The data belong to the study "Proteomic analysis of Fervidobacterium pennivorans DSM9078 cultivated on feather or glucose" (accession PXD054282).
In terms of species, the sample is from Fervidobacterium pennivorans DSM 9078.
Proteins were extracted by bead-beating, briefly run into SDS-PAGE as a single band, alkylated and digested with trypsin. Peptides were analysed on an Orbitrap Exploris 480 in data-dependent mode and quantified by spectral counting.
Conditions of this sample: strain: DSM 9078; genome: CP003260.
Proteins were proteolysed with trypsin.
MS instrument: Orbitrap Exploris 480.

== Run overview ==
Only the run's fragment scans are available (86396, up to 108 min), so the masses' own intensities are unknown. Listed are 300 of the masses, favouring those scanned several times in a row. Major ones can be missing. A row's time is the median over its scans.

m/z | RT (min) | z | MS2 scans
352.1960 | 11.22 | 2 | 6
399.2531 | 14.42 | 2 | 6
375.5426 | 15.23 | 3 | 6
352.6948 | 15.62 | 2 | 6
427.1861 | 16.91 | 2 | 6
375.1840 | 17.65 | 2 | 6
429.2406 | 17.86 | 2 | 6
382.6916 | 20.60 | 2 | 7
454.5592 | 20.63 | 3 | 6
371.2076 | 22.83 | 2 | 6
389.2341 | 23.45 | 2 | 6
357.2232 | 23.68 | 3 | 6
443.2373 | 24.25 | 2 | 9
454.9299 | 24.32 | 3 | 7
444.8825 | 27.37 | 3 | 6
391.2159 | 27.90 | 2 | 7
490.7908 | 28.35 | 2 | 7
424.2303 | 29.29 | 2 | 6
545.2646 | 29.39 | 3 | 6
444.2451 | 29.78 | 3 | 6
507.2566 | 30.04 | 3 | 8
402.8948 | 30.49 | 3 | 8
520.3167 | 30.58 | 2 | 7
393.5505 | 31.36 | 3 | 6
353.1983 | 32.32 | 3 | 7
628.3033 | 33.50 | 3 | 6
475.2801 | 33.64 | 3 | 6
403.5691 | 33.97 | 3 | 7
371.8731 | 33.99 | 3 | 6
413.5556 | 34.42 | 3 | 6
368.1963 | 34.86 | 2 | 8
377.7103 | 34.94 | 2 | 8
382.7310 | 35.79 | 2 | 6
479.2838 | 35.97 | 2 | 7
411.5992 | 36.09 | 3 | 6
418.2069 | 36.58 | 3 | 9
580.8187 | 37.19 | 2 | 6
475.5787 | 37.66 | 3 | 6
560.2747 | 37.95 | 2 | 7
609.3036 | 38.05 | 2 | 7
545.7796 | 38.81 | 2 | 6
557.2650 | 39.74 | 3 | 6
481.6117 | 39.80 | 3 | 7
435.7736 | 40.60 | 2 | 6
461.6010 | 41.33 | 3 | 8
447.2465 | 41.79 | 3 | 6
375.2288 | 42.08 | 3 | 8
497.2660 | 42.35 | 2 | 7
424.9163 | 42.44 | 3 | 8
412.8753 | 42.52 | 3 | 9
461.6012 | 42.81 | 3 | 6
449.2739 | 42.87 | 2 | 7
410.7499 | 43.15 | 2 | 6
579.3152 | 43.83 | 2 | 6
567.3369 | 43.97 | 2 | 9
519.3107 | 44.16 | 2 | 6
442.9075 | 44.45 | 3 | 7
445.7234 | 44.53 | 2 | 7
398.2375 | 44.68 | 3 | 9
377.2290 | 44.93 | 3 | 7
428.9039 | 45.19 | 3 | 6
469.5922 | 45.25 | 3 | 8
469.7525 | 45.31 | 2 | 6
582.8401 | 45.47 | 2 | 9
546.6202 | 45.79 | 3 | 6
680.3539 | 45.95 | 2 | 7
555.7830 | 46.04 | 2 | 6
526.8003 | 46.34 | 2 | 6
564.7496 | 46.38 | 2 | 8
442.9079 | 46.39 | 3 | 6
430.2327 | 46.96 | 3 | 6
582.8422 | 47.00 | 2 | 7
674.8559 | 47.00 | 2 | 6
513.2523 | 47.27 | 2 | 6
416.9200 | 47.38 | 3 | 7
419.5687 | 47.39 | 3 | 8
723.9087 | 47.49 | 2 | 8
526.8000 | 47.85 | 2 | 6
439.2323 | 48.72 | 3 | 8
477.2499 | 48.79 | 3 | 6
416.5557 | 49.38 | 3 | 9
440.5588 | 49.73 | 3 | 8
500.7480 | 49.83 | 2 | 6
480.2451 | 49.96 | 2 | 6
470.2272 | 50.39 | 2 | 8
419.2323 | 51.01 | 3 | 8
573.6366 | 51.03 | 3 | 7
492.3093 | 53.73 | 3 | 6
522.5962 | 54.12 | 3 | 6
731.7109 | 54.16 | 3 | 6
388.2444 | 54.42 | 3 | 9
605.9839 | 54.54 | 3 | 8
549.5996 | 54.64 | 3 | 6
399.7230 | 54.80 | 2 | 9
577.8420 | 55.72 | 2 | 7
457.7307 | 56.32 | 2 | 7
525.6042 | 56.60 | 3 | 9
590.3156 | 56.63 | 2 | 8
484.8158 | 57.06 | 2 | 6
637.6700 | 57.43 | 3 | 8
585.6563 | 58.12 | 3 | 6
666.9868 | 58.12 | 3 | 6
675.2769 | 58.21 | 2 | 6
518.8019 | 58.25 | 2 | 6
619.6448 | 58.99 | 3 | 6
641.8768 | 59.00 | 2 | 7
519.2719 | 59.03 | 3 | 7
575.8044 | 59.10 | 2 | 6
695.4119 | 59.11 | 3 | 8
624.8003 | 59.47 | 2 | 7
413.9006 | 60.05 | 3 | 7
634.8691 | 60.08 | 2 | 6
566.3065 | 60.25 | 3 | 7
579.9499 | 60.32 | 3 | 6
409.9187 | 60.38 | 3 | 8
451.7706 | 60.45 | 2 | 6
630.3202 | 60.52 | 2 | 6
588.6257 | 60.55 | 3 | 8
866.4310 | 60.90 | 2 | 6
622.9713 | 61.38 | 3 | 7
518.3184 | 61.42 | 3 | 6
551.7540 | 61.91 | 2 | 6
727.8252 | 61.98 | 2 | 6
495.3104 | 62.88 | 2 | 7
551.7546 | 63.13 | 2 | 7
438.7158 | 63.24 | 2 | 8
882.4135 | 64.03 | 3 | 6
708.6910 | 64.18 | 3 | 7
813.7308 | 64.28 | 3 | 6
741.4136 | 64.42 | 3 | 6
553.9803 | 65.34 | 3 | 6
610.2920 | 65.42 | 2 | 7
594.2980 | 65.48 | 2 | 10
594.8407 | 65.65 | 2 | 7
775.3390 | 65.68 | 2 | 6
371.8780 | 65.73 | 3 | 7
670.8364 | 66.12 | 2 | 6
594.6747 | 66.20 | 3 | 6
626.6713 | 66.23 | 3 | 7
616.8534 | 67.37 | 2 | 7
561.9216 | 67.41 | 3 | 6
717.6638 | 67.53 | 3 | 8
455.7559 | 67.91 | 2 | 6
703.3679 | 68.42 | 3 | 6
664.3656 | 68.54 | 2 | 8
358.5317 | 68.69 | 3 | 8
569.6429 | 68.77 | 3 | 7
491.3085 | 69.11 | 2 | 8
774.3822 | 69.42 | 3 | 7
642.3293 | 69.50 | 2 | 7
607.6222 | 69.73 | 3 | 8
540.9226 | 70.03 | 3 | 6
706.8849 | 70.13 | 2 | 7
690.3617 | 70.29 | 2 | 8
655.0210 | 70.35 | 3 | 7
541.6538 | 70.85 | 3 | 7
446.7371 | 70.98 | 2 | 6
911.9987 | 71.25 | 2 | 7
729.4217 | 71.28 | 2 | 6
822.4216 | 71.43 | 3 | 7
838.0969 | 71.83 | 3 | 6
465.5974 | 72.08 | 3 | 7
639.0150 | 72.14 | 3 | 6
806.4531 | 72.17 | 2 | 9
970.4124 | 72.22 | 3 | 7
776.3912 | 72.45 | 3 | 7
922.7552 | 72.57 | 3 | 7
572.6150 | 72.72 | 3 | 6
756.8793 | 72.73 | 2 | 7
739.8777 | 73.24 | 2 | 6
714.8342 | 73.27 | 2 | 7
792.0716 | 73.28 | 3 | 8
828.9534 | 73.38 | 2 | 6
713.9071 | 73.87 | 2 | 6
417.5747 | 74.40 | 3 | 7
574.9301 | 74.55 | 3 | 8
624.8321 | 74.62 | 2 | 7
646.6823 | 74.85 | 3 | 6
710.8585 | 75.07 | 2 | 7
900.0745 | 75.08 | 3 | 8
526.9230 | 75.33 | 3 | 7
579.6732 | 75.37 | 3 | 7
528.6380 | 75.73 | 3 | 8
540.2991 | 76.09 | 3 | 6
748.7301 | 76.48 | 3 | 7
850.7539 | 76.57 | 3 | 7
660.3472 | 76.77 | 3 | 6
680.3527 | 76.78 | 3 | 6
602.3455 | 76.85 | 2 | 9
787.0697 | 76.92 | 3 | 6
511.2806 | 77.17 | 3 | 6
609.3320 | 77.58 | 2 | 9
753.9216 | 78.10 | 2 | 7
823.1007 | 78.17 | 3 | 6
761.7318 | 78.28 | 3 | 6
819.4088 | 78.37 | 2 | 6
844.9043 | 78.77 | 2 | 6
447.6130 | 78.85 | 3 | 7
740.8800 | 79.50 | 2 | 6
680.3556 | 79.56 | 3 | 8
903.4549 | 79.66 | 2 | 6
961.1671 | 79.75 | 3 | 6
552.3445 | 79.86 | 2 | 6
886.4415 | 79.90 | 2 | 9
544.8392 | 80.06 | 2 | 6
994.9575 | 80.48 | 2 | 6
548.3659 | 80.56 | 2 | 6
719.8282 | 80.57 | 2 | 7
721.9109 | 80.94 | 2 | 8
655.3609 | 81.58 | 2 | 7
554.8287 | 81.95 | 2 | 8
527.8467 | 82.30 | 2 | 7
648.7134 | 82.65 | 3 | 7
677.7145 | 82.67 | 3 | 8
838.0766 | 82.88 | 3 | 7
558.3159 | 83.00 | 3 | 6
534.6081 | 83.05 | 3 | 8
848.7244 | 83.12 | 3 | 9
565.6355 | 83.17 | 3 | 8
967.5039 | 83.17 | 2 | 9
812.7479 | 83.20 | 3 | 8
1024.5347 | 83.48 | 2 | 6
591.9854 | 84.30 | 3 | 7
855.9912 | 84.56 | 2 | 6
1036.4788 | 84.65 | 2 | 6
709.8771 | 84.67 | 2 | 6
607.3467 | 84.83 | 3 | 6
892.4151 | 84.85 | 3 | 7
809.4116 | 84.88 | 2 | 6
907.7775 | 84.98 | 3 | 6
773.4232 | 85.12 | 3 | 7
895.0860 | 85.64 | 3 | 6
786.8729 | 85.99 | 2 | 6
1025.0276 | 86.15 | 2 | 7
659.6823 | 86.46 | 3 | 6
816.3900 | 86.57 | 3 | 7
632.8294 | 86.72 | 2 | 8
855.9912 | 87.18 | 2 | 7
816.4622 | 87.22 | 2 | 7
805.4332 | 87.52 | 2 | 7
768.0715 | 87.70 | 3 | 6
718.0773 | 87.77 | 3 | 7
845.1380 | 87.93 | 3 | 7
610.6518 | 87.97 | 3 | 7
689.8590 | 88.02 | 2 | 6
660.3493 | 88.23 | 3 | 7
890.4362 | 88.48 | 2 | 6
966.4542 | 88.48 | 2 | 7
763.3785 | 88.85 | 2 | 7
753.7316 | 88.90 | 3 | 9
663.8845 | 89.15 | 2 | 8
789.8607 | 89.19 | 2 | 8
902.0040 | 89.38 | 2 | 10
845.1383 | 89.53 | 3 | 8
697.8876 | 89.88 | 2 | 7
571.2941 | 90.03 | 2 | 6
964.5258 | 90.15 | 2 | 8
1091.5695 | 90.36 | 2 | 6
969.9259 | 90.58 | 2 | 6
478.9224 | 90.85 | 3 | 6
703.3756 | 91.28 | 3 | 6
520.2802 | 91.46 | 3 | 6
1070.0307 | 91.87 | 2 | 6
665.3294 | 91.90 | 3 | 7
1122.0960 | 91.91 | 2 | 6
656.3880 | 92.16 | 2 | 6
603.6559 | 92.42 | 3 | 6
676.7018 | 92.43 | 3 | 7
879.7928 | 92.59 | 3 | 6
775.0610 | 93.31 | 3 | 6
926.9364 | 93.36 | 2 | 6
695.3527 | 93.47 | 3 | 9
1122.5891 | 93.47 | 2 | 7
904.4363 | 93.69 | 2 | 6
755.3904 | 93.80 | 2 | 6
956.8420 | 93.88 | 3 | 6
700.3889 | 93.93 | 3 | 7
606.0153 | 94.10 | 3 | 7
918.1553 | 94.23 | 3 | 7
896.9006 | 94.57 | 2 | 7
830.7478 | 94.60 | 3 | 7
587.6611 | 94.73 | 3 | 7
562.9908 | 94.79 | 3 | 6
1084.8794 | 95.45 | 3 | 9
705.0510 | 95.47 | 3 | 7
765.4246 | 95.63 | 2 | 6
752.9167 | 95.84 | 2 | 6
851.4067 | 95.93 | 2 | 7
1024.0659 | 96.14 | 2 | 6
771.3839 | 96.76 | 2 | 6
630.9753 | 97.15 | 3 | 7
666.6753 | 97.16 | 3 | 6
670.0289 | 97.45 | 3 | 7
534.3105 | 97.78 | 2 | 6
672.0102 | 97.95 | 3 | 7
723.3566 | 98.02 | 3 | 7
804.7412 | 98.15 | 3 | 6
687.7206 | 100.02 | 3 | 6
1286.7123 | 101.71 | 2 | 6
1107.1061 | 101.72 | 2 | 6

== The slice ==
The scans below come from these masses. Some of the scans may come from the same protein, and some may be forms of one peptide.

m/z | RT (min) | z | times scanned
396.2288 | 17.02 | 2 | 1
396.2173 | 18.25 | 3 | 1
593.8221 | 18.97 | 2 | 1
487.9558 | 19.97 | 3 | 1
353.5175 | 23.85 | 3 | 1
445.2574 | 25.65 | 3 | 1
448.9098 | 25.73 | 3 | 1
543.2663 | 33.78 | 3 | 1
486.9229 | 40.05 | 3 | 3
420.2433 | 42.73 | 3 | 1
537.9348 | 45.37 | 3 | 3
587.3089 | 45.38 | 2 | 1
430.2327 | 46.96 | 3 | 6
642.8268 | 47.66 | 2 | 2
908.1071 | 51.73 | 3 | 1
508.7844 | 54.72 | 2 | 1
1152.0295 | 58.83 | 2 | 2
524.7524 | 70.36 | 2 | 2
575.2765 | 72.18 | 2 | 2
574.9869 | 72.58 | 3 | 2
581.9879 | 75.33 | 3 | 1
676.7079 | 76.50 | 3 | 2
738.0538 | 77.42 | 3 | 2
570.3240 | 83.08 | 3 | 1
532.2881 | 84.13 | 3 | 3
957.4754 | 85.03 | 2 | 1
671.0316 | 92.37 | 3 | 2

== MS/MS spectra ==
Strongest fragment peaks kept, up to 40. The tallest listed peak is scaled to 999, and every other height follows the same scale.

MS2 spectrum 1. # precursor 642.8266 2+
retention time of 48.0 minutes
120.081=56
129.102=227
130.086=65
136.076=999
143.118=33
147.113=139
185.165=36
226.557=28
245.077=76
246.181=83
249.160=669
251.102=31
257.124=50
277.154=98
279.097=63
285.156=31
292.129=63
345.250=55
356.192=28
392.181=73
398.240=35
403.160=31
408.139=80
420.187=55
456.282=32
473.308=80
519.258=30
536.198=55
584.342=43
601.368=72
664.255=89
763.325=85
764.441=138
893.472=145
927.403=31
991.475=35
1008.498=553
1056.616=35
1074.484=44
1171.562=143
Candidates: {"LYDEYQQVVK": "99%"}
Fragment annotation: y1 = 147.113 | y2 = 246.181 | y3 = 345.250 | y4 = 473.308 | y5 = 601.368 | y7 = 893.472 | y8 = 1008.498 | y9 = 1171.562 | b2 = 277.154 | b3 = 392.181 | y1-H2O = 129.102 | y1-NH3 = 130.086 | y4-NH3 = 456.282 | y5-NH3 = 584.342 | y8-NH3 = 991.475 | a2 = 249.160 | int DE = 245.077 | int YD-CO = 251.102 | int QQ = 257.124 | int YD = 279.097 | int YQ = 292.129 | int QQV = 356.192 | int YDE = 408.139 | int YQQ = 420.187 | int YQQV = 519.258 | int DEYQ = 536.198 | imm(Y) = 136.076

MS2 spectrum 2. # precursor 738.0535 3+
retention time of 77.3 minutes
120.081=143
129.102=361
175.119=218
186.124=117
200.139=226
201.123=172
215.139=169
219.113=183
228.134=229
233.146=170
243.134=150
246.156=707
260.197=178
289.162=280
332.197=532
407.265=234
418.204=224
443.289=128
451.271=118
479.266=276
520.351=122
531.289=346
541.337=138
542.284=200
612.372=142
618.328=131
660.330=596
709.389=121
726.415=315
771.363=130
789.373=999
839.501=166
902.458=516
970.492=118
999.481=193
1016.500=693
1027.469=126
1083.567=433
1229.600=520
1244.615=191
Candidates: {"IGKELANIEDINLEEIENR": "99%"}
Fragment annotation: y1 = 175.119 | y2 = 289.162 | y3 = 418.204 | y4 = 531.289 | y5 = 660.330 | y6 = 789.373 | y7 = 902.458 | y8 = 1016.500 | y10 = 1244.615 | b5 = 541.337 | b6 = 612.372 | b7 = 726.415 | b8 = 839.501 | b10 = 1083.567 | b10^2 = 542.284 | y6-H2O = 771.363 | y8-NH3 = 999.481 | b7-NH3 = 709.389 | int GK = 186.124 | int NI-CO = 200.139 | int EL-CO = 215.139 | int NI = 228.134 | int EL = 243.134

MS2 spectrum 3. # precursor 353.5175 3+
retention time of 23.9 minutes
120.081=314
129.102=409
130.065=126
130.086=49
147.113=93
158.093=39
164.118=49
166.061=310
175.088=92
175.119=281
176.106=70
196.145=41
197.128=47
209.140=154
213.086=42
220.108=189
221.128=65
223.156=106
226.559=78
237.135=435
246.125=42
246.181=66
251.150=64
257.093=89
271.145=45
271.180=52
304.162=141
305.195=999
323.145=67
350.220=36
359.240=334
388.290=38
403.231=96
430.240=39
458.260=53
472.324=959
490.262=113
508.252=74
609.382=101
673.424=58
Candidates: {"GQHVFSVER": "99%"}
Fragment annotation: y1 = 175.119 | y2 = 304.162 | y3 = 403.231 | y4 = 490.262 | b3 = 323.145 | a2 = 158.093 | imm(F) = 120.081

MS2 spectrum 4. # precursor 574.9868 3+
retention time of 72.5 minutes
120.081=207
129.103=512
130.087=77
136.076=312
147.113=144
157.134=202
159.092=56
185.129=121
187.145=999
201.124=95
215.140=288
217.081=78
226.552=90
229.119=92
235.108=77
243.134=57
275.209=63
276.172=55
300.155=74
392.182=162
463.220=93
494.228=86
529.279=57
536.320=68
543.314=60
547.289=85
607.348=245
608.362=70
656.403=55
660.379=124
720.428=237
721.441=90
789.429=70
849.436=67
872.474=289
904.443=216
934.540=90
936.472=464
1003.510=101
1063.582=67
Candidates: {"KYGPTIEDVLANFKK": "99%"}
Fragment annotation: y1 = 147.113 | y2 = 275.209 | y4 = 536.320 | y8 = 934.540 | y9 = 1063.582 | b5 = 547.289 | b6 = 660.379 | b8 = 904.443 | b9 = 1003.510 | y1-H2O = 129.103 | y1-NH3 = 130.087 | b5-H2O = 529.279 | imm(F) = 120.081 | imm(Y) = 136.076

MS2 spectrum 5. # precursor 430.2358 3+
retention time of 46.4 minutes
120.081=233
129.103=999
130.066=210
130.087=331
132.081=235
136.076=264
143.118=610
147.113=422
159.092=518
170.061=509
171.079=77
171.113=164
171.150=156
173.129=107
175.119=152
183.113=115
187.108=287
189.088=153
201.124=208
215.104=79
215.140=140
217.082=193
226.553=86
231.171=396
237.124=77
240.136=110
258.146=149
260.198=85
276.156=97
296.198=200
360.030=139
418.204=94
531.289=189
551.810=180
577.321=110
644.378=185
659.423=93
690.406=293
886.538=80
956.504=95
Candidates: {"WSEEIRIVEK": "90%"}
Fragment annotation: y1 = 147.113 | y2 = 276.156 | y7 = 886.538 | y9^2 = 551.810 | y1-H2O = 129.103 | y1-NH3 = 130.087 | y2-H2O = 258.146 | y2-NH3^2 = 130.066 | imm(W) = 159.092

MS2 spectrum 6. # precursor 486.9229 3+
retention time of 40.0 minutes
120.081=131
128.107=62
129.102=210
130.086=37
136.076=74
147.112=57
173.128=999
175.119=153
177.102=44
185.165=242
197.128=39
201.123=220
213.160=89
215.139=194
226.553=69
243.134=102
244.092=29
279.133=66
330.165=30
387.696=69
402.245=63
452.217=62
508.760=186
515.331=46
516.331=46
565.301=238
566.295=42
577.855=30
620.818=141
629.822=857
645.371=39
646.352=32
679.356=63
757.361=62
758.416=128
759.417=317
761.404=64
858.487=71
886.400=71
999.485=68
Candidates: {"TVEILENAERER": "99%"}
Fragment annotation: y1 = 175.119 | y6^2 = 387.696 | y7^2 = 452.217 | y8^2 = 508.760 | y9^2 = 565.301 | y10^2 = 629.822 | y11^2 = 679.356 | b2 = 201.123 | b3 = 330.165 | y6-NH3 = 757.361 | y7-NH3 = 886.400 | y10-H2O^2 = 620.818 | a2 = 173.128 | int EI-CO = 215.139 | int EI = 243.134 | int EN = 244.092

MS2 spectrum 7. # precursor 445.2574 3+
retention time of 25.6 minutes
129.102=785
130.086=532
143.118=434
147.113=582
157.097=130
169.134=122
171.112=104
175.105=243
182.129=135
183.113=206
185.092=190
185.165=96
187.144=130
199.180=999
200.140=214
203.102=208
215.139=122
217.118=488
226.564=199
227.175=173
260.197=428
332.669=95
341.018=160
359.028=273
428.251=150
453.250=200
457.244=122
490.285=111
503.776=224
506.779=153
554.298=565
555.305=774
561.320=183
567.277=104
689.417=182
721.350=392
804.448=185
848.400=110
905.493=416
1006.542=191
Candidates: {"IITTTDKATELK": "99%"}
Fragment annotation: y1 = 147.113 | y2 = 260.197 | y4 = 490.285 | y5 = 561.320 | y6 = 689.417 | y7 = 804.448 | y8 = 905.493 | y8^2 = 453.250 | y9 = 1006.542 | y9^2 = 503.776 | y10^2 = 554.298 | b2 = 227.175 | y1-H2O = 129.102 | y1-NH3 = 130.086 | a2 = 199.180 | int TT-H2O = 185.092 | int IT-CO = 187.144 | int KA = 200.140 | int TT = 203.102 | int IT = 215.139

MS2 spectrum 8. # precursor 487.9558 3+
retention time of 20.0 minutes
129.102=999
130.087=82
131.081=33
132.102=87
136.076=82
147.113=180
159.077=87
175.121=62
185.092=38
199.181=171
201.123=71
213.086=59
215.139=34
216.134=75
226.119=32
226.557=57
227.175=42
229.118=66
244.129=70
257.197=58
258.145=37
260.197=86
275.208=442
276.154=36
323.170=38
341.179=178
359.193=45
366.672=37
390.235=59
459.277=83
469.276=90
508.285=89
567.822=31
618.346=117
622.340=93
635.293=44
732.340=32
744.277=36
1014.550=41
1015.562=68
Against scan 7, this peptide measures about 128.10 Da heavier. Shared peaks include that scan's b2 and y1. Shifted by that mass, divided by the ion's charge: scan 7's y9^2 to 567.822 (y10^2 here), y10^2 to 618.346 (y11^2 here).
Candidates: {"IITTTDKATELKK": "90%"}
Fragment annotation: y1 = 147.113 | y2 = 275.208 | y10^2 = 567.822 | y11^2 = 618.346 | b2 = 227.175 | y1-H2O = 129.102 | y1-NH3 = 130.087 | y2-H2O = 257.197 | a2 = 199.181

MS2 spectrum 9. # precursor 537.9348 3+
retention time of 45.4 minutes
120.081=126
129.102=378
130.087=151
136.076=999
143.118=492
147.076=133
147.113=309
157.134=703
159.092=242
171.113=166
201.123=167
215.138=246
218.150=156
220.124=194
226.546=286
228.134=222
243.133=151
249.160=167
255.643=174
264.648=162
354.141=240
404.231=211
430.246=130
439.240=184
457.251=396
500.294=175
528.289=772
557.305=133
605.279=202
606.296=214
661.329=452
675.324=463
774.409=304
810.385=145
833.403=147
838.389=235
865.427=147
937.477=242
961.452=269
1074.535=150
Candidates: {"AISEHLQDLNMNAR": "90%"}
Fragment annotation: y5 = 605.279 | y7 = 833.403 | y8 = 961.452 | y9 = 1074.535 | y10^2 = 606.296 | b12-NH3^2 = 675.324 | a2 = 157.134

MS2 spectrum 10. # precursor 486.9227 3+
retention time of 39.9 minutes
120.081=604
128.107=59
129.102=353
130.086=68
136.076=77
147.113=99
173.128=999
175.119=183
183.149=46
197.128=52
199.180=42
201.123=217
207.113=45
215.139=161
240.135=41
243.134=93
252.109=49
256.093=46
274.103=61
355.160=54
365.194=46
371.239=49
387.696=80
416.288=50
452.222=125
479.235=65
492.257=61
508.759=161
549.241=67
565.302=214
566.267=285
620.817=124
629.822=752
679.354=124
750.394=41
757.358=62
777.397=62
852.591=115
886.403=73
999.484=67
The same precursor as scan 6 and at about the same time. Recurring here: that scan's b2, y1, y6^2, y7^2, y8^2, y9^2, y10^2 and y11^2.
Candidates: {"TVEILENAERER": "99%"}
Fragment annotation: y1 = 175.119 | y6^2 = 387.696 | y7^2 = 452.222 | y8^2 = 508.759 | y9^2 = 565.302 | y10^2 = 629.822 | y11^2 = 679.354 | b2 = 201.123 | y6-NH3 = 757.358 | y7-NH3 = 886.403 | y10-H2O^2 = 620.817 | a2 = 173.128 | int EI-CO = 215.139 | int EI = 243.134

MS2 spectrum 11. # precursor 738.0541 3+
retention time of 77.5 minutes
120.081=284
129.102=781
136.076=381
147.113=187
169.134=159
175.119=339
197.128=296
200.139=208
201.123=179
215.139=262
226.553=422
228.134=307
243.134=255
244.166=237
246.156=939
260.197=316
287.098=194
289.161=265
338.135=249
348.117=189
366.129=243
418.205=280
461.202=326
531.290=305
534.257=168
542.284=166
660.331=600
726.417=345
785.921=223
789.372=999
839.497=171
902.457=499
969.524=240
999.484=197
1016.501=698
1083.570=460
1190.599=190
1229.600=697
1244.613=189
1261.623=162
Same precursor as scan 2 and at about the same time. The peaks in common include that scan's y2, y3, y4, y5, y6, y7, y8 and y10.
Candidates: {"IGKELANIEDINLEEIENR": "99%"}
Fragment annotation: y1 = 175.119 | y2 = 289.161 | y3 = 418.205 | y4 = 531.290 | y5 = 660.331 | y6 = 789.372 | y7 = 902.457 | y8 = 1016.501 | y10 = 1244.613 | b7 = 726.417 | b8 = 839.497 | b10 = 1083.570 | b10^2 = 542.284 | y8-NH3 = 999.484 | int NI-CO = 200.139 | int EL-CO = 215.139 | int NI = 228.134 | int EL = 243.134

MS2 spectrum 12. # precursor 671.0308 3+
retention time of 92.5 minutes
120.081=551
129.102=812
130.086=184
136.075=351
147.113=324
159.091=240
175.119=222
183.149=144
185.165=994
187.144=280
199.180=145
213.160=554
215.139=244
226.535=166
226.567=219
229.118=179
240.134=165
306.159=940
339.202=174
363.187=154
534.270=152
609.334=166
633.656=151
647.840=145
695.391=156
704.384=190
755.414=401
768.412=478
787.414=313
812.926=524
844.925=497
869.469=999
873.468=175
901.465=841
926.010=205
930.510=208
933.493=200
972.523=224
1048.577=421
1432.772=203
Candidates: {"[Gln->pyro-Glu]-QRLESELRDLALQISEK": "90%"}
Fragment annotation: y1 = 147.113 | y3 = 363.187 | b11^2 = 647.840 | b12^2 = 704.384 | b13^2 = 768.412 | y1-H2O = 129.102 | y1-NH3 = 130.086

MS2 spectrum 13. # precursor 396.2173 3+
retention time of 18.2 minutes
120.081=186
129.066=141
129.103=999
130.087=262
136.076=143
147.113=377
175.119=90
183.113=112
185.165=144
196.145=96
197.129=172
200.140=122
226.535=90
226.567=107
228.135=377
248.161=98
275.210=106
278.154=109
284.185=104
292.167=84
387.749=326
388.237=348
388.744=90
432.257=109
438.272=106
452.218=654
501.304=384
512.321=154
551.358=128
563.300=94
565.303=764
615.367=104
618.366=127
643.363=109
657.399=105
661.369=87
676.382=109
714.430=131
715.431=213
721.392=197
Candidates: {"GQHVFSVERK": "80%"}
Fragment annotation: y1 = 147.113 | y3 = 432.257 | y5 = 618.366 | y9^2 = 565.303 | y1-H2O = 129.103 | y1-NH3 = 130.087 | imm(F) = 120.081

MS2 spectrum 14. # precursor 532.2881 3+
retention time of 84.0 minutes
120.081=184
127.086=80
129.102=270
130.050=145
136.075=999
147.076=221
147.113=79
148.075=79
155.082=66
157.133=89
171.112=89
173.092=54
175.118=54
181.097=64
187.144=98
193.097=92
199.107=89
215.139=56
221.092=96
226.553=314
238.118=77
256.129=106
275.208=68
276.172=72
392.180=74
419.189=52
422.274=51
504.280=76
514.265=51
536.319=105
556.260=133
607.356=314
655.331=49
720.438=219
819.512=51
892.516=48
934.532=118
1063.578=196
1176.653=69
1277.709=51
Compared with scan 4, the neutral mass is about 128.10 Da lighter. The peaks in common include scan 4's y1, y2, y4, y8 and y9. Moved by the same mass: scan 4's b5 to 419.189 (b4 here).
Candidates: {"YGPTIEDVLANFKK": "99%"}
Fragment annotation: y1 = 147.113 | y2 = 275.208 | y3 = 422.274 | y4 = 536.319 | y5 = 607.356 | y6 = 720.438 | y7 = 819.512 | y8 = 934.532 | y9 = 1063.578 | y10 = 1176.653 | y11 = 1277.709 | b2 = 221.092 | b4 = 419.189 | y1-H2O = 129.102 | b5-H2O = 514.265 | a2 = 193.097 | int GP-CO = 127.086 | int GP = 155.082 | int PT-CO = 171.112 | int PT-H2O = 181.097 | int TI-CO = 187.144 | int PT = 199.107 | int TI = 215.139 | int GPT-H2O = 238.118 | int GPT = 256.129 | int FK = 276.172 | int PTIED = 556.260 | int PTIEDV = 655.331 | imm(F) = 120.081 | imm(Y) = 136.075

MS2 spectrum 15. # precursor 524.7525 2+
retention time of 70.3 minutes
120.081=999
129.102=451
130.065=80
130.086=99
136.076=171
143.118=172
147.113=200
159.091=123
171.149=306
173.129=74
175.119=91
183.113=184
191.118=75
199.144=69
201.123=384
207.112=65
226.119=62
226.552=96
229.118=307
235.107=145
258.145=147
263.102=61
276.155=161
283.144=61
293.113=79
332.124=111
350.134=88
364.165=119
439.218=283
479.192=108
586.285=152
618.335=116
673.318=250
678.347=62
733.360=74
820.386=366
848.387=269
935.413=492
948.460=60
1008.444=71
Candidates: {"IDFSFYEK": "99%"}
Fragment annotation: y1 = 147.113 | y2 = 276.155 | y3 = 439.218 | y4 = 586.285 | y5 = 673.318 | y6 = 820.386 | y7 = 935.413 | b2 = 229.118 | y1-H2O = 129.102 | y1-NH3 = 130.086 | y2-H2O = 258.145 | a2 = 201.123 | int FS-CO = 207.112 | int FS = 235.107 | int DF = 263.102 | int YE = 293.113 | int DFS-H2O = 332.124 | int DFS = 350.134 | imm(F) = 120.081 | imm(Y) = 136.076

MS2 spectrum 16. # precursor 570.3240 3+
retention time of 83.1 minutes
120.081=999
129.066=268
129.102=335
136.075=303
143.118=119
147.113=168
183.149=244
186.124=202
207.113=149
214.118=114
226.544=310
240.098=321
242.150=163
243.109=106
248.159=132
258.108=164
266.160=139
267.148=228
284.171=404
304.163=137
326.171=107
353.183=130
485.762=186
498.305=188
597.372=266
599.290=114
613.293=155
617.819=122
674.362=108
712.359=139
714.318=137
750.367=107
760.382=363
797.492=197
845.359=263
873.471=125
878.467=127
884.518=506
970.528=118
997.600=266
Candidates: {"EQIQNVLSSLVTIHK": "99%"}
Fragment annotation: y1 = 147.113 | y2 = 284.171 | y4 = 498.305 | y5 = 597.372 | y7 = 797.492 | y8 = 884.518 | y9 = 997.600 | b2 = 258.108 | b5 = 613.293 | b6 = 712.359 | y1-H2O = 129.102 | y2-H2O = 266.160 | y2-NH3 = 267.148 | b2-H2O = 240.098 | b3-H2O = 353.183

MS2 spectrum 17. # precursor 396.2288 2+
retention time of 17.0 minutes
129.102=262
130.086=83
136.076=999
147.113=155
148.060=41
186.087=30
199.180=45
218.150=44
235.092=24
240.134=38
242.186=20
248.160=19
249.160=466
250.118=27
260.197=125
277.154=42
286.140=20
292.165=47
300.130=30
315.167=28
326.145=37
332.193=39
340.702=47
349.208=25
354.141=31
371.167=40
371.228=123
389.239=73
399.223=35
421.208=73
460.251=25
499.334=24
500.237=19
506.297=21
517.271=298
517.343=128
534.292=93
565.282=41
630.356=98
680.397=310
Candidates: {"IITTTDK": "35%"}
Fragment annotation: y1 = 147.113 | y5 = 565.282 | y1-H2O = 129.102 | y1-NH3 = 130.086 | a2 = 199.180

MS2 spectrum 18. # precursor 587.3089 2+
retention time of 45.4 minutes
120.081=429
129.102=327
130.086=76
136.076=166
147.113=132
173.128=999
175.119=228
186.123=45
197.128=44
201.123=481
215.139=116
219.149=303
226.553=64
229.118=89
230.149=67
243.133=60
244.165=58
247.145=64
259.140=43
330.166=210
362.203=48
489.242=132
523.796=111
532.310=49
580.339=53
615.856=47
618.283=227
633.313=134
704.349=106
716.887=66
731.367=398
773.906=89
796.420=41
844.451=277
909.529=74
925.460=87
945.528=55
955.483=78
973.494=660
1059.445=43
Against scan 6, this peptide measures about 285.14 Da lighter. Recurring here: scan 6's b2, b3 and y1.
Candidates: {"TVEILENAER": "99%"}
Fragment annotation: y1 = 175.119 | y4 = 489.242 | y5 = 618.283 | y6 = 731.367 | y7 = 844.451 | y8 = 973.494 | b2 = 201.123 | b3 = 330.166 | y8-H2O = 955.483 | a2 = 173.128 | int EI-CO = 215.139 | int VE = 229.118 | int EI = 243.133
Further peaks fit a co-eluting peptide: FVETYGLNTK, 2+, precursor 586.30. Ions: y1 = 147.113 | b2 = 247.145 | y3 = 362.203 | y5 = 532.310 | y7 = 796.420 | y8 = 925.460

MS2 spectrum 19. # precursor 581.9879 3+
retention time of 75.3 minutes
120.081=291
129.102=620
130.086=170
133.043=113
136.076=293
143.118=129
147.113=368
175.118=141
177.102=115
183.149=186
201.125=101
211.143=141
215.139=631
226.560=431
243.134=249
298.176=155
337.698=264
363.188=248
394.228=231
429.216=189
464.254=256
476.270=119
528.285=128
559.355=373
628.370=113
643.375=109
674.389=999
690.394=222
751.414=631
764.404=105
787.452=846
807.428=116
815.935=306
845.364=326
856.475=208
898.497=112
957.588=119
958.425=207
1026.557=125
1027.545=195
Candidates: {"LESELRDLALQISEK": "99%"}
Fragment annotation: y1 = 147.113 | y3 = 363.188 | y4 = 476.270 | y11^2 = 643.375 | y13^2 = 751.414 | y14^2 = 815.935 | b2 = 243.134 | b9 = 1027.545 | y1-H2O = 129.102 | y1-NH3 = 130.086 | y14-NH3^2 = 807.428 | a2 = 215.139

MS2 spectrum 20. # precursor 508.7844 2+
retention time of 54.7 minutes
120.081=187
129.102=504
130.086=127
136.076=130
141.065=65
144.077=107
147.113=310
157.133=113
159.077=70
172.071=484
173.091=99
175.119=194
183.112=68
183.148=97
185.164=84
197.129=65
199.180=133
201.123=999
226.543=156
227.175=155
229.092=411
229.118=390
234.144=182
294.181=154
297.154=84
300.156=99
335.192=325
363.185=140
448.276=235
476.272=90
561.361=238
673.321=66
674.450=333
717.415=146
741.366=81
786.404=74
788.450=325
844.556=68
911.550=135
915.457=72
Against scan 19, the neutral mass is about 727.39 Da lighter. The peaks in common include scan 19's y1, y3 and y4. Shifted by that mass: that scan's b9 to 300.156 (b3 here).
Candidates: {"DLALQISEK": "99%"}
Fragment annotation: y1 = 147.113 | y3 = 363.185 | y4 = 476.272 | y6 = 717.415 | y7 = 788.450 | b2 = 229.118 | b3 = 300.156 | y1-H2O = 129.102 | y1-NH3 = 130.086 | a2 = 201.123
Further peaks fit a co-eluting peptide: NGGILIITSK, 2+, precursor 508.31. Ions: b2 = 172.071 | b3 = 229.092 | y2 = 234.144 | y3 = 335.192 | y4 = 448.276 | y5 = 561.361 | y8 = 844.556

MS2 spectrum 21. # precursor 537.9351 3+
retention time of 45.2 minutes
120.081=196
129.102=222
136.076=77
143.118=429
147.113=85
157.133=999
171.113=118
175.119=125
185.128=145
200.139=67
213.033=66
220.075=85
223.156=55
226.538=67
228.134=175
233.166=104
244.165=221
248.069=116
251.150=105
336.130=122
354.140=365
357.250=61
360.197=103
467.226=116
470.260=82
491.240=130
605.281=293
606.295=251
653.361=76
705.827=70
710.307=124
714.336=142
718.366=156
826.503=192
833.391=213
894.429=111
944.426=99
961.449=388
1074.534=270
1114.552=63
Same precursor as scan 9 and at about the same time. Shared peaks include scan 9's y5, y7, y8, y9 and y10^2.
Candidates: {"AISEHLQDLNMNAR": "99%"}
Fragment annotation: y1 = 175.119 | y3 = 360.197 | y4 = 491.240 | y5 = 605.281 | y6 = 718.366 | y7 = 833.391 | y8 = 961.449 | y9 = 1074.534 | y10^2 = 606.295 | y12^2 = 714.336 | b2 = 185.128 | b8 = 894.429 | y8-NH3 = 944.426 | y12-NH3^2 = 705.827 | a2 = 157.133 | a3 = 244.165 | int LN-CO = 200.139 | int HL-CO = 223.156 | int LN = 228.134 | int HL = 251.150 | int SEH-H2O = 336.130 | int SEH = 354.140 | int ISEH = 467.226 | int LQDL = 470.260

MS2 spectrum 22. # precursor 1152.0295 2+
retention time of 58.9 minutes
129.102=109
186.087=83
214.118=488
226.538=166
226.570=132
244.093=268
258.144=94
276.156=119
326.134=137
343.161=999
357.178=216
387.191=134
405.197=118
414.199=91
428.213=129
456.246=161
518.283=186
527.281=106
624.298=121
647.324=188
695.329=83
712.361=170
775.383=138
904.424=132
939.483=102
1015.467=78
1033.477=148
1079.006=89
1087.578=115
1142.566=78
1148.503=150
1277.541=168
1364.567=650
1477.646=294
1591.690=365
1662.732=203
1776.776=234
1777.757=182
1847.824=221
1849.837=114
Candidates: {"VNEIANANLSEDEEQELEEK": "99%"}
Fragment annotation: y2 = 276.156 | y3 = 405.197 | y4 = 518.283 | y5 = 647.324 | y6 = 775.383 | y7 = 904.424 | y8 = 1033.477 | y9 = 1148.503 | y10 = 1277.541 | y11 = 1364.567 | y12 = 1477.646 | y13 = 1591.690 | y14 = 1662.732 | y15 = 1776.776 | y16 = 1847.824 | b2 = 214.118 | b3 = 343.161 | b4 = 456.246 | b5 = 527.281 | b7 = 712.361 | b9 = 939.483 | y1-H2O = 129.102 | y2-H2O = 258.144 | y3-H2O = 387.191 | y8-H2O = 1015.467 | b3-NH3 = 326.134 | b6-NH3 = 624.298 | b7-NH3 = 695.329 | int AN = 186.087 | int NE = 244.093 | int NEI = 357.178 | int NEIA = 428.213

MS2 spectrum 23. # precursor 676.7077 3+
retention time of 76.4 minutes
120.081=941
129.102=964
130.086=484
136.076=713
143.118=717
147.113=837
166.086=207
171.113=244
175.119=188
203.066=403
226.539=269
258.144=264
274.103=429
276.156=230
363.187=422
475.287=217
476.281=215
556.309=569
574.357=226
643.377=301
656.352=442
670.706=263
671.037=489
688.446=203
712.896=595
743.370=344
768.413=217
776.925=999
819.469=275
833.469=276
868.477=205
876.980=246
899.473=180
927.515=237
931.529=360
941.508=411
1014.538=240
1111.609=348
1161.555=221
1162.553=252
Relative to scan 12, this peptide measures about 17.03 Da heavier. Recurring here: scan 12's y1 and y3. Moved by the same mass, divided by the ion's charge: scan 12's b11^2 to 656.352, b12^2 to 712.896, b13^2 to 776.925.
Candidates: {"QRLESELRDLALQISEK": "90%"}
Fragment annotation: y1 = 147.113 | y2 = 276.156 | y3 = 363.187 | y11^2 = 643.377 | b6 = 743.370 | b11^2 = 656.352 | b12^2 = 712.896 | b13^2 = 776.925 | b14^2 = 833.469 | b15^2 = 876.980 | b16^2 = 941.508 | y1-H2O = 129.102 | y1-NH3 = 130.086 | y2-H2O = 258.144 | b13-NH3^2 = 768.413 | b15-NH3^2 = 868.477 | precursor-H2O^3 = 670.706 | precursor-NH3^3 = 671.037

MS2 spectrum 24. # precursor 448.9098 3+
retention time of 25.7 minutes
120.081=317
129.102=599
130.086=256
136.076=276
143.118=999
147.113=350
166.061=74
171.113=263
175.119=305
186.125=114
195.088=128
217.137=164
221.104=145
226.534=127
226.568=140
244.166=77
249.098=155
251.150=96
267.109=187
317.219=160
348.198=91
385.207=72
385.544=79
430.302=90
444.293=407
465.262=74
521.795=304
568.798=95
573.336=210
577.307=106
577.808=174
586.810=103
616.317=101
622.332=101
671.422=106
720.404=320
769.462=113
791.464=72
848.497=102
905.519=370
Candidates: {"LHKDYEEIGIK": "99%"}
Fragment annotation: y1 = 147.113 | y3 = 317.219 | y4 = 430.302 | y10^2 = 616.317 | b2 = 251.150 | y1-H2O = 129.102 | y1-NH3 = 130.086 | imm(Y) = 136.076

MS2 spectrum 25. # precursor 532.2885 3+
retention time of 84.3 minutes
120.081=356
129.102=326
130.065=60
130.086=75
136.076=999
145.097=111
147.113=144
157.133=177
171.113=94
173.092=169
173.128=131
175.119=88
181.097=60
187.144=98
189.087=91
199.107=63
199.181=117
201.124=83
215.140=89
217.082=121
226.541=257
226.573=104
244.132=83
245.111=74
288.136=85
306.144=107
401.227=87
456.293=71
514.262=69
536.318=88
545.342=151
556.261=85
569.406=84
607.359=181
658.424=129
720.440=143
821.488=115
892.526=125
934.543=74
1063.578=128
The same precursor as scan 14 and at about the same time. The peaks in common include scan 14's y1, y4, y5, y6, y8 and y9.
Candidates: {"YGPTIEDVLANFKK": "90%"}
Fragment annotation: y1 = 147.113 | y4 = 536.318 | y5 = 607.359 | y6 = 720.440 | y8 = 934.543 | y9 = 1063.578 | y1-H2O = 129.102 | y1-NH3 = 130.086 | b5-H2O = 514.262 | int PTIED = 556.261 | imm(F) = 120.081 | imm(Y) = 136.076

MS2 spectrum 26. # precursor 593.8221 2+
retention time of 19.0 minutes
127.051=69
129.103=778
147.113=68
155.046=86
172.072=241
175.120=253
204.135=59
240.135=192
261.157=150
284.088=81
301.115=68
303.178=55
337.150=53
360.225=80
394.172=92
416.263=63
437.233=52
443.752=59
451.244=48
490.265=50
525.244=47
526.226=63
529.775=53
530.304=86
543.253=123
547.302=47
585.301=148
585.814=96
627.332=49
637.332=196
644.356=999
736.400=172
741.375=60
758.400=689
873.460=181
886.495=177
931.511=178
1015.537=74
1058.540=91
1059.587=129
Compared with scan 3, the neutral mass is about 128.10 Da heavier. Recurring here: scan 3's y1 and y4. Moved by the same mass: that scan's b3 to 451.244 (b4 here).
Candidates: {"KGQHVFSVER": "99%"}
Fragment annotation: y1 = 175.120 | y4 = 490.265 | y5 = 637.332 | y6 = 736.400 | y7 = 873.460 | y7^2 = 437.233 | y9 = 1058.540 | y9^2 = 529.775 | b4 = 451.244

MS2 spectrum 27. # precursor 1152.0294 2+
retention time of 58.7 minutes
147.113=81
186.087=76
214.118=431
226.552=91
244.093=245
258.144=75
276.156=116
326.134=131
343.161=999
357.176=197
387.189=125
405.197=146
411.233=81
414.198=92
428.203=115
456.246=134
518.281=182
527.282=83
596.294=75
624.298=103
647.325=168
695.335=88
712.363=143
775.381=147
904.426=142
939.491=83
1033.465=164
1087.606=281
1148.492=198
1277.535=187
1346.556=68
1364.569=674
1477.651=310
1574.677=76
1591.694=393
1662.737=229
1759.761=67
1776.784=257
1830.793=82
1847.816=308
Same precursor as scan 22 and at about the same time. The peaks in common include scan 22's y9, y10, y11, y12, y13, y14, y15 and y16.
Candidates: {"VNEIANANLSEDEEQELEEK": "99%"}
Fragment annotation: y1 = 147.113 | y2 = 276.156 | y3 = 405.197 | y4 = 518.281 | y5 = 647.325 | y6 = 775.381 | y7 = 904.426 | y8 = 1033.465 | y9 = 1148.492 | y10 = 1277.535 | y11 = 1364.569 | y12 = 1477.651 | y13 = 1591.694 | y14 = 1662.737 | y15 = 1776.784 | y16 = 1847.816 | b2 = 214.118 | b3 = 343.161 | b4 = 456.246 | b5 = 527.282 | b7 = 712.363 | b9 = 939.491 | y2-H2O = 258.144 | y3-H2O = 387.189 | y11-H2O = 1346.556 | y13-NH3 = 1574.677 | y15-NH3 = 1759.761 | y16-NH3 = 1830.793 | b3-NH3 = 326.134 | b6-NH3 = 624.298 | b7-NH3 = 695.335 | int AN = 186.087 | int NE = 244.093 | int NEI = 357.176

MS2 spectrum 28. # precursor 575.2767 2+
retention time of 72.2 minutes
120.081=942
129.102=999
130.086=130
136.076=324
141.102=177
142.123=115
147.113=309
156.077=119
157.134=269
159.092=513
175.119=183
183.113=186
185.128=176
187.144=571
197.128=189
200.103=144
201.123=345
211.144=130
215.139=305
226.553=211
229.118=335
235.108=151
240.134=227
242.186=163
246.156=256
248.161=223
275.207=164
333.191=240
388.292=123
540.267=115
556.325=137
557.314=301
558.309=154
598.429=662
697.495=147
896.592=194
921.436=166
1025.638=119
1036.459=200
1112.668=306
Compared with scan 15, this peptide measures about 101.05 Da heavier. Recurring here: scan 15's b2. Shifted by that mass: that scan's y1 to 248.161 (y2 here), y3 to 540.267 (y4 here), y6 to 921.436 (y7 here), y7 to 1036.459 (y8 here).
Candidates: {"IDFSFYEKT": "70%"}
Fragment annotation: y2 = 248.161 | y4 = 540.267 | y7 = 921.436 | y8 = 1036.459 | b2 = 229.118 | a2 = 201.123 | imm(F) = 120.081 | imm(Y) = 136.076

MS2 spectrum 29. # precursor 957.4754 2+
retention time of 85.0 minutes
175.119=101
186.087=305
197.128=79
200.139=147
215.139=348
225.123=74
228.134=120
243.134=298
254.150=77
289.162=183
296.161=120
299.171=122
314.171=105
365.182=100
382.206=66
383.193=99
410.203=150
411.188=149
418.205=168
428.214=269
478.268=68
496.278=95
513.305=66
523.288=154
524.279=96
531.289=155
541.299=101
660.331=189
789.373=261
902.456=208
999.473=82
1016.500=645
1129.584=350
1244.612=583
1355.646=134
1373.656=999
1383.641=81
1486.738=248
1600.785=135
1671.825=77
Compared with scan 2, this peptide measures about 298.20 Da lighter. Recurring here: that scan's y2, y3, y4, y5, y6, y7, y8 and y10. Moved by the same mass: scan 2's b5 to 243.134 (b2 here), b6 to 314.171 (b3 here), b7 to 428.214 (b4 here), b8 to 541.299 (b5 here).
Candidates: {"ELANIEDINLEEIENR": "99%"}
Fragment annotation: y1 = 175.119 | y2 = 289.162 | y3 = 418.205 | y4 = 531.289 | y5 = 660.331 | y6 = 789.373 | y7 = 902.456 | y8 = 1016.500 | y9 = 1129.584 | y10 = 1244.612 | y11 = 1373.656 | y12 = 1486.738 | y13 = 1600.785 | y14 = 1671.825 | b2 = 243.134 | b3 = 314.171 | b4 = 428.214 | b5 = 541.299 | y8-NH3 = 999.473 | y11-H2O = 1355.646 | b2-H2O = 225.123 | b3-H2O = 296.161 | b4-H2O = 410.203 | b4-NH3 = 411.188 | b5-H2O = 523.288 | a2 = 215.139 | a5 = 513.305 | int AN = 186.087 | int NI-CO = 200.139 | int NI = 228.134 | int LAN = 299.171

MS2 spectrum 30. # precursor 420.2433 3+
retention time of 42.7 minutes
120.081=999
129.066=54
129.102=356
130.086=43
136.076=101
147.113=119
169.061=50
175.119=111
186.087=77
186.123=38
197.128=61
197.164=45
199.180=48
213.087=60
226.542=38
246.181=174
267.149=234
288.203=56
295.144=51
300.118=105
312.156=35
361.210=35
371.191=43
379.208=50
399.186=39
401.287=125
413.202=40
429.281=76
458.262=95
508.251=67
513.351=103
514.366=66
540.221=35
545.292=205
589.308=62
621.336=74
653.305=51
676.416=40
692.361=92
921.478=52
Candidates: {"LSDGPLYPLRK": "60%"}
Fragment annotation: y1 = 147.113 | y4 = 513.351 | y5 = 676.416 | y1-H2O = 129.102 | y1-NH3 = 130.086 | imm(Y) = 136.076

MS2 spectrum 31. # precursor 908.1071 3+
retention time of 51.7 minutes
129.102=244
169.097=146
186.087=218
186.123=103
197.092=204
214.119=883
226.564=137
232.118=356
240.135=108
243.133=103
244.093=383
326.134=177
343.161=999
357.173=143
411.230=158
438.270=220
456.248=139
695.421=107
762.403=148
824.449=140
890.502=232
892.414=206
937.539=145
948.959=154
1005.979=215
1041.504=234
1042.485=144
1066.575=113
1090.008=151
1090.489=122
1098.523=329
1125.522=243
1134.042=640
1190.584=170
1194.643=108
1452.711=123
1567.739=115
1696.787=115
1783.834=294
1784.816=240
Relative to scan 22, the neutral mass is about 419.26 Da heavier. Shared peaks include scan 22's b2, b3 and b4. Moved by the same mass: scan 22's y2 to 695.421 (y5 here), y3 to 824.449 (y6 here), y4 to 937.539 (y7 here), y5 to 1066.575 (y8 here), y6 to 1194.643 (y9 here).
Candidates: {"VNEIANANLSEDEEQELEEKYKK": "99%"}
Fragment annotation: y3 = 438.270 | y5 = 695.421 | y6 = 824.449 | y7 = 937.539 | y8 = 1066.575 | y9 = 1194.643 | y11 = 1452.711 | y12 = 1567.739 | y13 = 1696.787 | y14 = 1783.834 | y14^2 = 892.414 | y15^2 = 948.959 | y16^2 = 1005.979 | y17^2 = 1041.504 | y18^2 = 1098.523 | y19^2 = 1134.042 | y20^2 = 1190.584 | b2 = 214.119 | b3 = 343.161 | b4 = 456.248 | y1-H2O = 129.102 | y18-NH3^2 = 1090.008 | y19-NH3^2 = 1125.522 | b2-NH3 = 197.092 | b3-NH3 = 326.134 | a2 = 186.123 | int AN = 186.087 | int EI = 243.133 | int NE = 244.093

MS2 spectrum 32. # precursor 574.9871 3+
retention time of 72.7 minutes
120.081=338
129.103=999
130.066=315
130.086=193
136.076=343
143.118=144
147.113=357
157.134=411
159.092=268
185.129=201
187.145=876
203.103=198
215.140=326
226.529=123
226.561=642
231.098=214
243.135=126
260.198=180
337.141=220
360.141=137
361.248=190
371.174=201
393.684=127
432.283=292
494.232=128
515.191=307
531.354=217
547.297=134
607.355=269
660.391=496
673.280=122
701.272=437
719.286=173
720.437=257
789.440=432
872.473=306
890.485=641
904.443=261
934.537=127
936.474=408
Same precursor as scan 4 and at about the same time. The peaks in common include scan 4's b8, y1 and y8.
Candidates: {"KYGPTIEDVLANFKK": "90%"}
Fragment annotation: y1 = 147.113 | y5 = 607.355 | y6 = 720.437 | y8 = 934.537 | b8 = 904.443 | y1-H2O = 129.103 | y1-NH3 = 130.086 | imm(F) = 120.081 | imm(Y) = 136.076

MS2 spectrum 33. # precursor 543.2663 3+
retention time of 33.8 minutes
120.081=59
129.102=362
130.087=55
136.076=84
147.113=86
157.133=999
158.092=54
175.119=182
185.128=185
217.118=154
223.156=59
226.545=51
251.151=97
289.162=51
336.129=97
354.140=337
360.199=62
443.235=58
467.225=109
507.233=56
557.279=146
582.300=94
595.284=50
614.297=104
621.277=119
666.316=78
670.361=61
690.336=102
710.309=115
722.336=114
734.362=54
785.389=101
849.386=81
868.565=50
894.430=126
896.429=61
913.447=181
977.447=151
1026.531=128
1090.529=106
Compared with scan 21, the neutral mass is about 15.99 Da heavier. Recurring here: scan 21's b2, b8, y1 and y3. Shifted by that mass: that scan's y4 to 507.233, y5 to 621.277, y6 to 734.362, y7 to 849.386, y8 to 977.447.
Candidates: {"AISEHLQDLNM[Oxidation]NAR": "99%"}
Fragment annotation: y1 = 175.119 | y3 = 360.199 | y4 = 507.233 | y5 = 621.277 | y6 = 734.362 | y7 = 849.386 | y8 = 977.447 | y9 = 1090.529 | y10^2 = 614.297 | y12^2 = 722.336 | b2 = 185.128 | b8 = 894.430 | y1-NH3 = 158.092 | y4-CH4SO = 443.235 | y5-CH4SO = 557.279 | y6-CH4SO = 670.361 | y7-CH4SO = 785.389 | y8-CH4SO = 913.447 | y9-CH4SO = 1026.531 | y10-CH4SO^2 = 582.300 | y12-CH4SO^2 = 690.336 | a2 = 157.133 | int HL-CO = 223.156 | int HL = 251.151 | int SEH-H2O = 336.129 | int SEH = 354.140 | int ISEH = 467.225

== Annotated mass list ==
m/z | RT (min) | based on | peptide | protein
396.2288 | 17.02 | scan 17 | IITTTDK (only a guess) | DNA repair protein RecN (H9UCI6), if the peptide is right
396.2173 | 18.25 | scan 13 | GQHVFSVERK (uncertain) | DNA repair protein RecN (H9UCI6), if the peptide is right
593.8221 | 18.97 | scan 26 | KGQHVFSVER | DNA repair protein RecN (H9UCI6)
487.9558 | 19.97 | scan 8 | IITTTDKATELKK | DNA repair protein RecN (H9UCI6)
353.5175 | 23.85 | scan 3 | GQHVFSVER | DNA repair protein RecN (H9UCI6)
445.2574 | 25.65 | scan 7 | IITTTDKATELK | DNA repair protein RecN (H9UCI6)
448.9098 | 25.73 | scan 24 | LHKDYEEIGIK | DNA repair protein RecN (H9UCI6)
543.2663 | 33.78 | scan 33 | AISEHLQDLNM[Oxidation]NAR | DNA repair protein RecN (H9UCI6)
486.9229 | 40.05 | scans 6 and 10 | TVEILENAERER | DNA repair protein RecN (H9UCI6)
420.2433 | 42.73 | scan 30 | LSDGPLYPLRK (uncertain) | DNA repair protein RecN (H9UCI6), if the peptide is right
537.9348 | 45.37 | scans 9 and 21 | AISEHLQDLNMNAR | DNA repair protein RecN (H9UCI6)
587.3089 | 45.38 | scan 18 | TVEILENAER | DNA repair protein RecN (H9UCI6)
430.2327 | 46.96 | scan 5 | WSEEIRIVEK | DNA repair protein RecN (H9UCI6)
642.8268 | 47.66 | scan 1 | LYDEYQQVVK | DNA repair protein RecN (H9UCI6)
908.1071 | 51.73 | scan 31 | VNEIANANLSEDEEQELEEKYKK | DNA repair protein RecN (H9UCI6)
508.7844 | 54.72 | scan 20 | DLALQISEK | DNA repair protein RecN (H9UCI6)
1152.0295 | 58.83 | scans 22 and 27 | VNEIANANLSEDEEQELEEK | DNA repair protein RecN (H9UCI6)
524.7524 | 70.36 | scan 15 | IDFSFYEK | DNA repair protein RecN (H9UCI6)
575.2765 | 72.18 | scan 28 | IDFSFYEKT (uncertain) | DNA repair protein RecN (H9UCI6), if the peptide is right
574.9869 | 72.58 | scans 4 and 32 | KYGPTIEDVLANFKK | DNA repair protein RecN (H9UCI6)
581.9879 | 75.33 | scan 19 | LESELRDLALQISEK | DNA repair protein RecN (H9UCI6)
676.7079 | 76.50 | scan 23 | QRLESELRDLALQISEK | DNA repair protein RecN (H9UCI6)
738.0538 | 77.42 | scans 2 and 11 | IGKELANIEDINLEEIENR | DNA repair protein RecN (H9UCI6)
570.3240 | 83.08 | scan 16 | EQIQNVLSSLVTIHK | DNA repair protein RecN (H9UCI6)
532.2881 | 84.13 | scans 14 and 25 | YGPTIEDVLANFKK | DNA repair protein RecN (H9UCI6)
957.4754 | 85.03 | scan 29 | ELANIEDINLEEIENR | DNA repair protein RecN (H9UCI6)
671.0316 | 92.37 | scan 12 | [Gln->pyro-Glu]-QRLESELRDLALQISEK | DNA repair protein RecN (H9UCI6)

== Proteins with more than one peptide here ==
- Scans 1, 2, 3, 4, 5, 6, 7, 8, 9, 10, 11, 12, 14, 15, 16, 18, 19, 20, 21, 22, 23, 24, 25, 26, 27, 29, 31, 32 and 33: 21 peptides of DNA repair protein RecN (Ferpe_1128, H9UCI6). These scans cover residues 64-84, 101-115, 148-170, 178-200, 254-272, 282-335 and 346-367 of its 510 residues. Scans 13, 17, 28 and 30 may belong here too.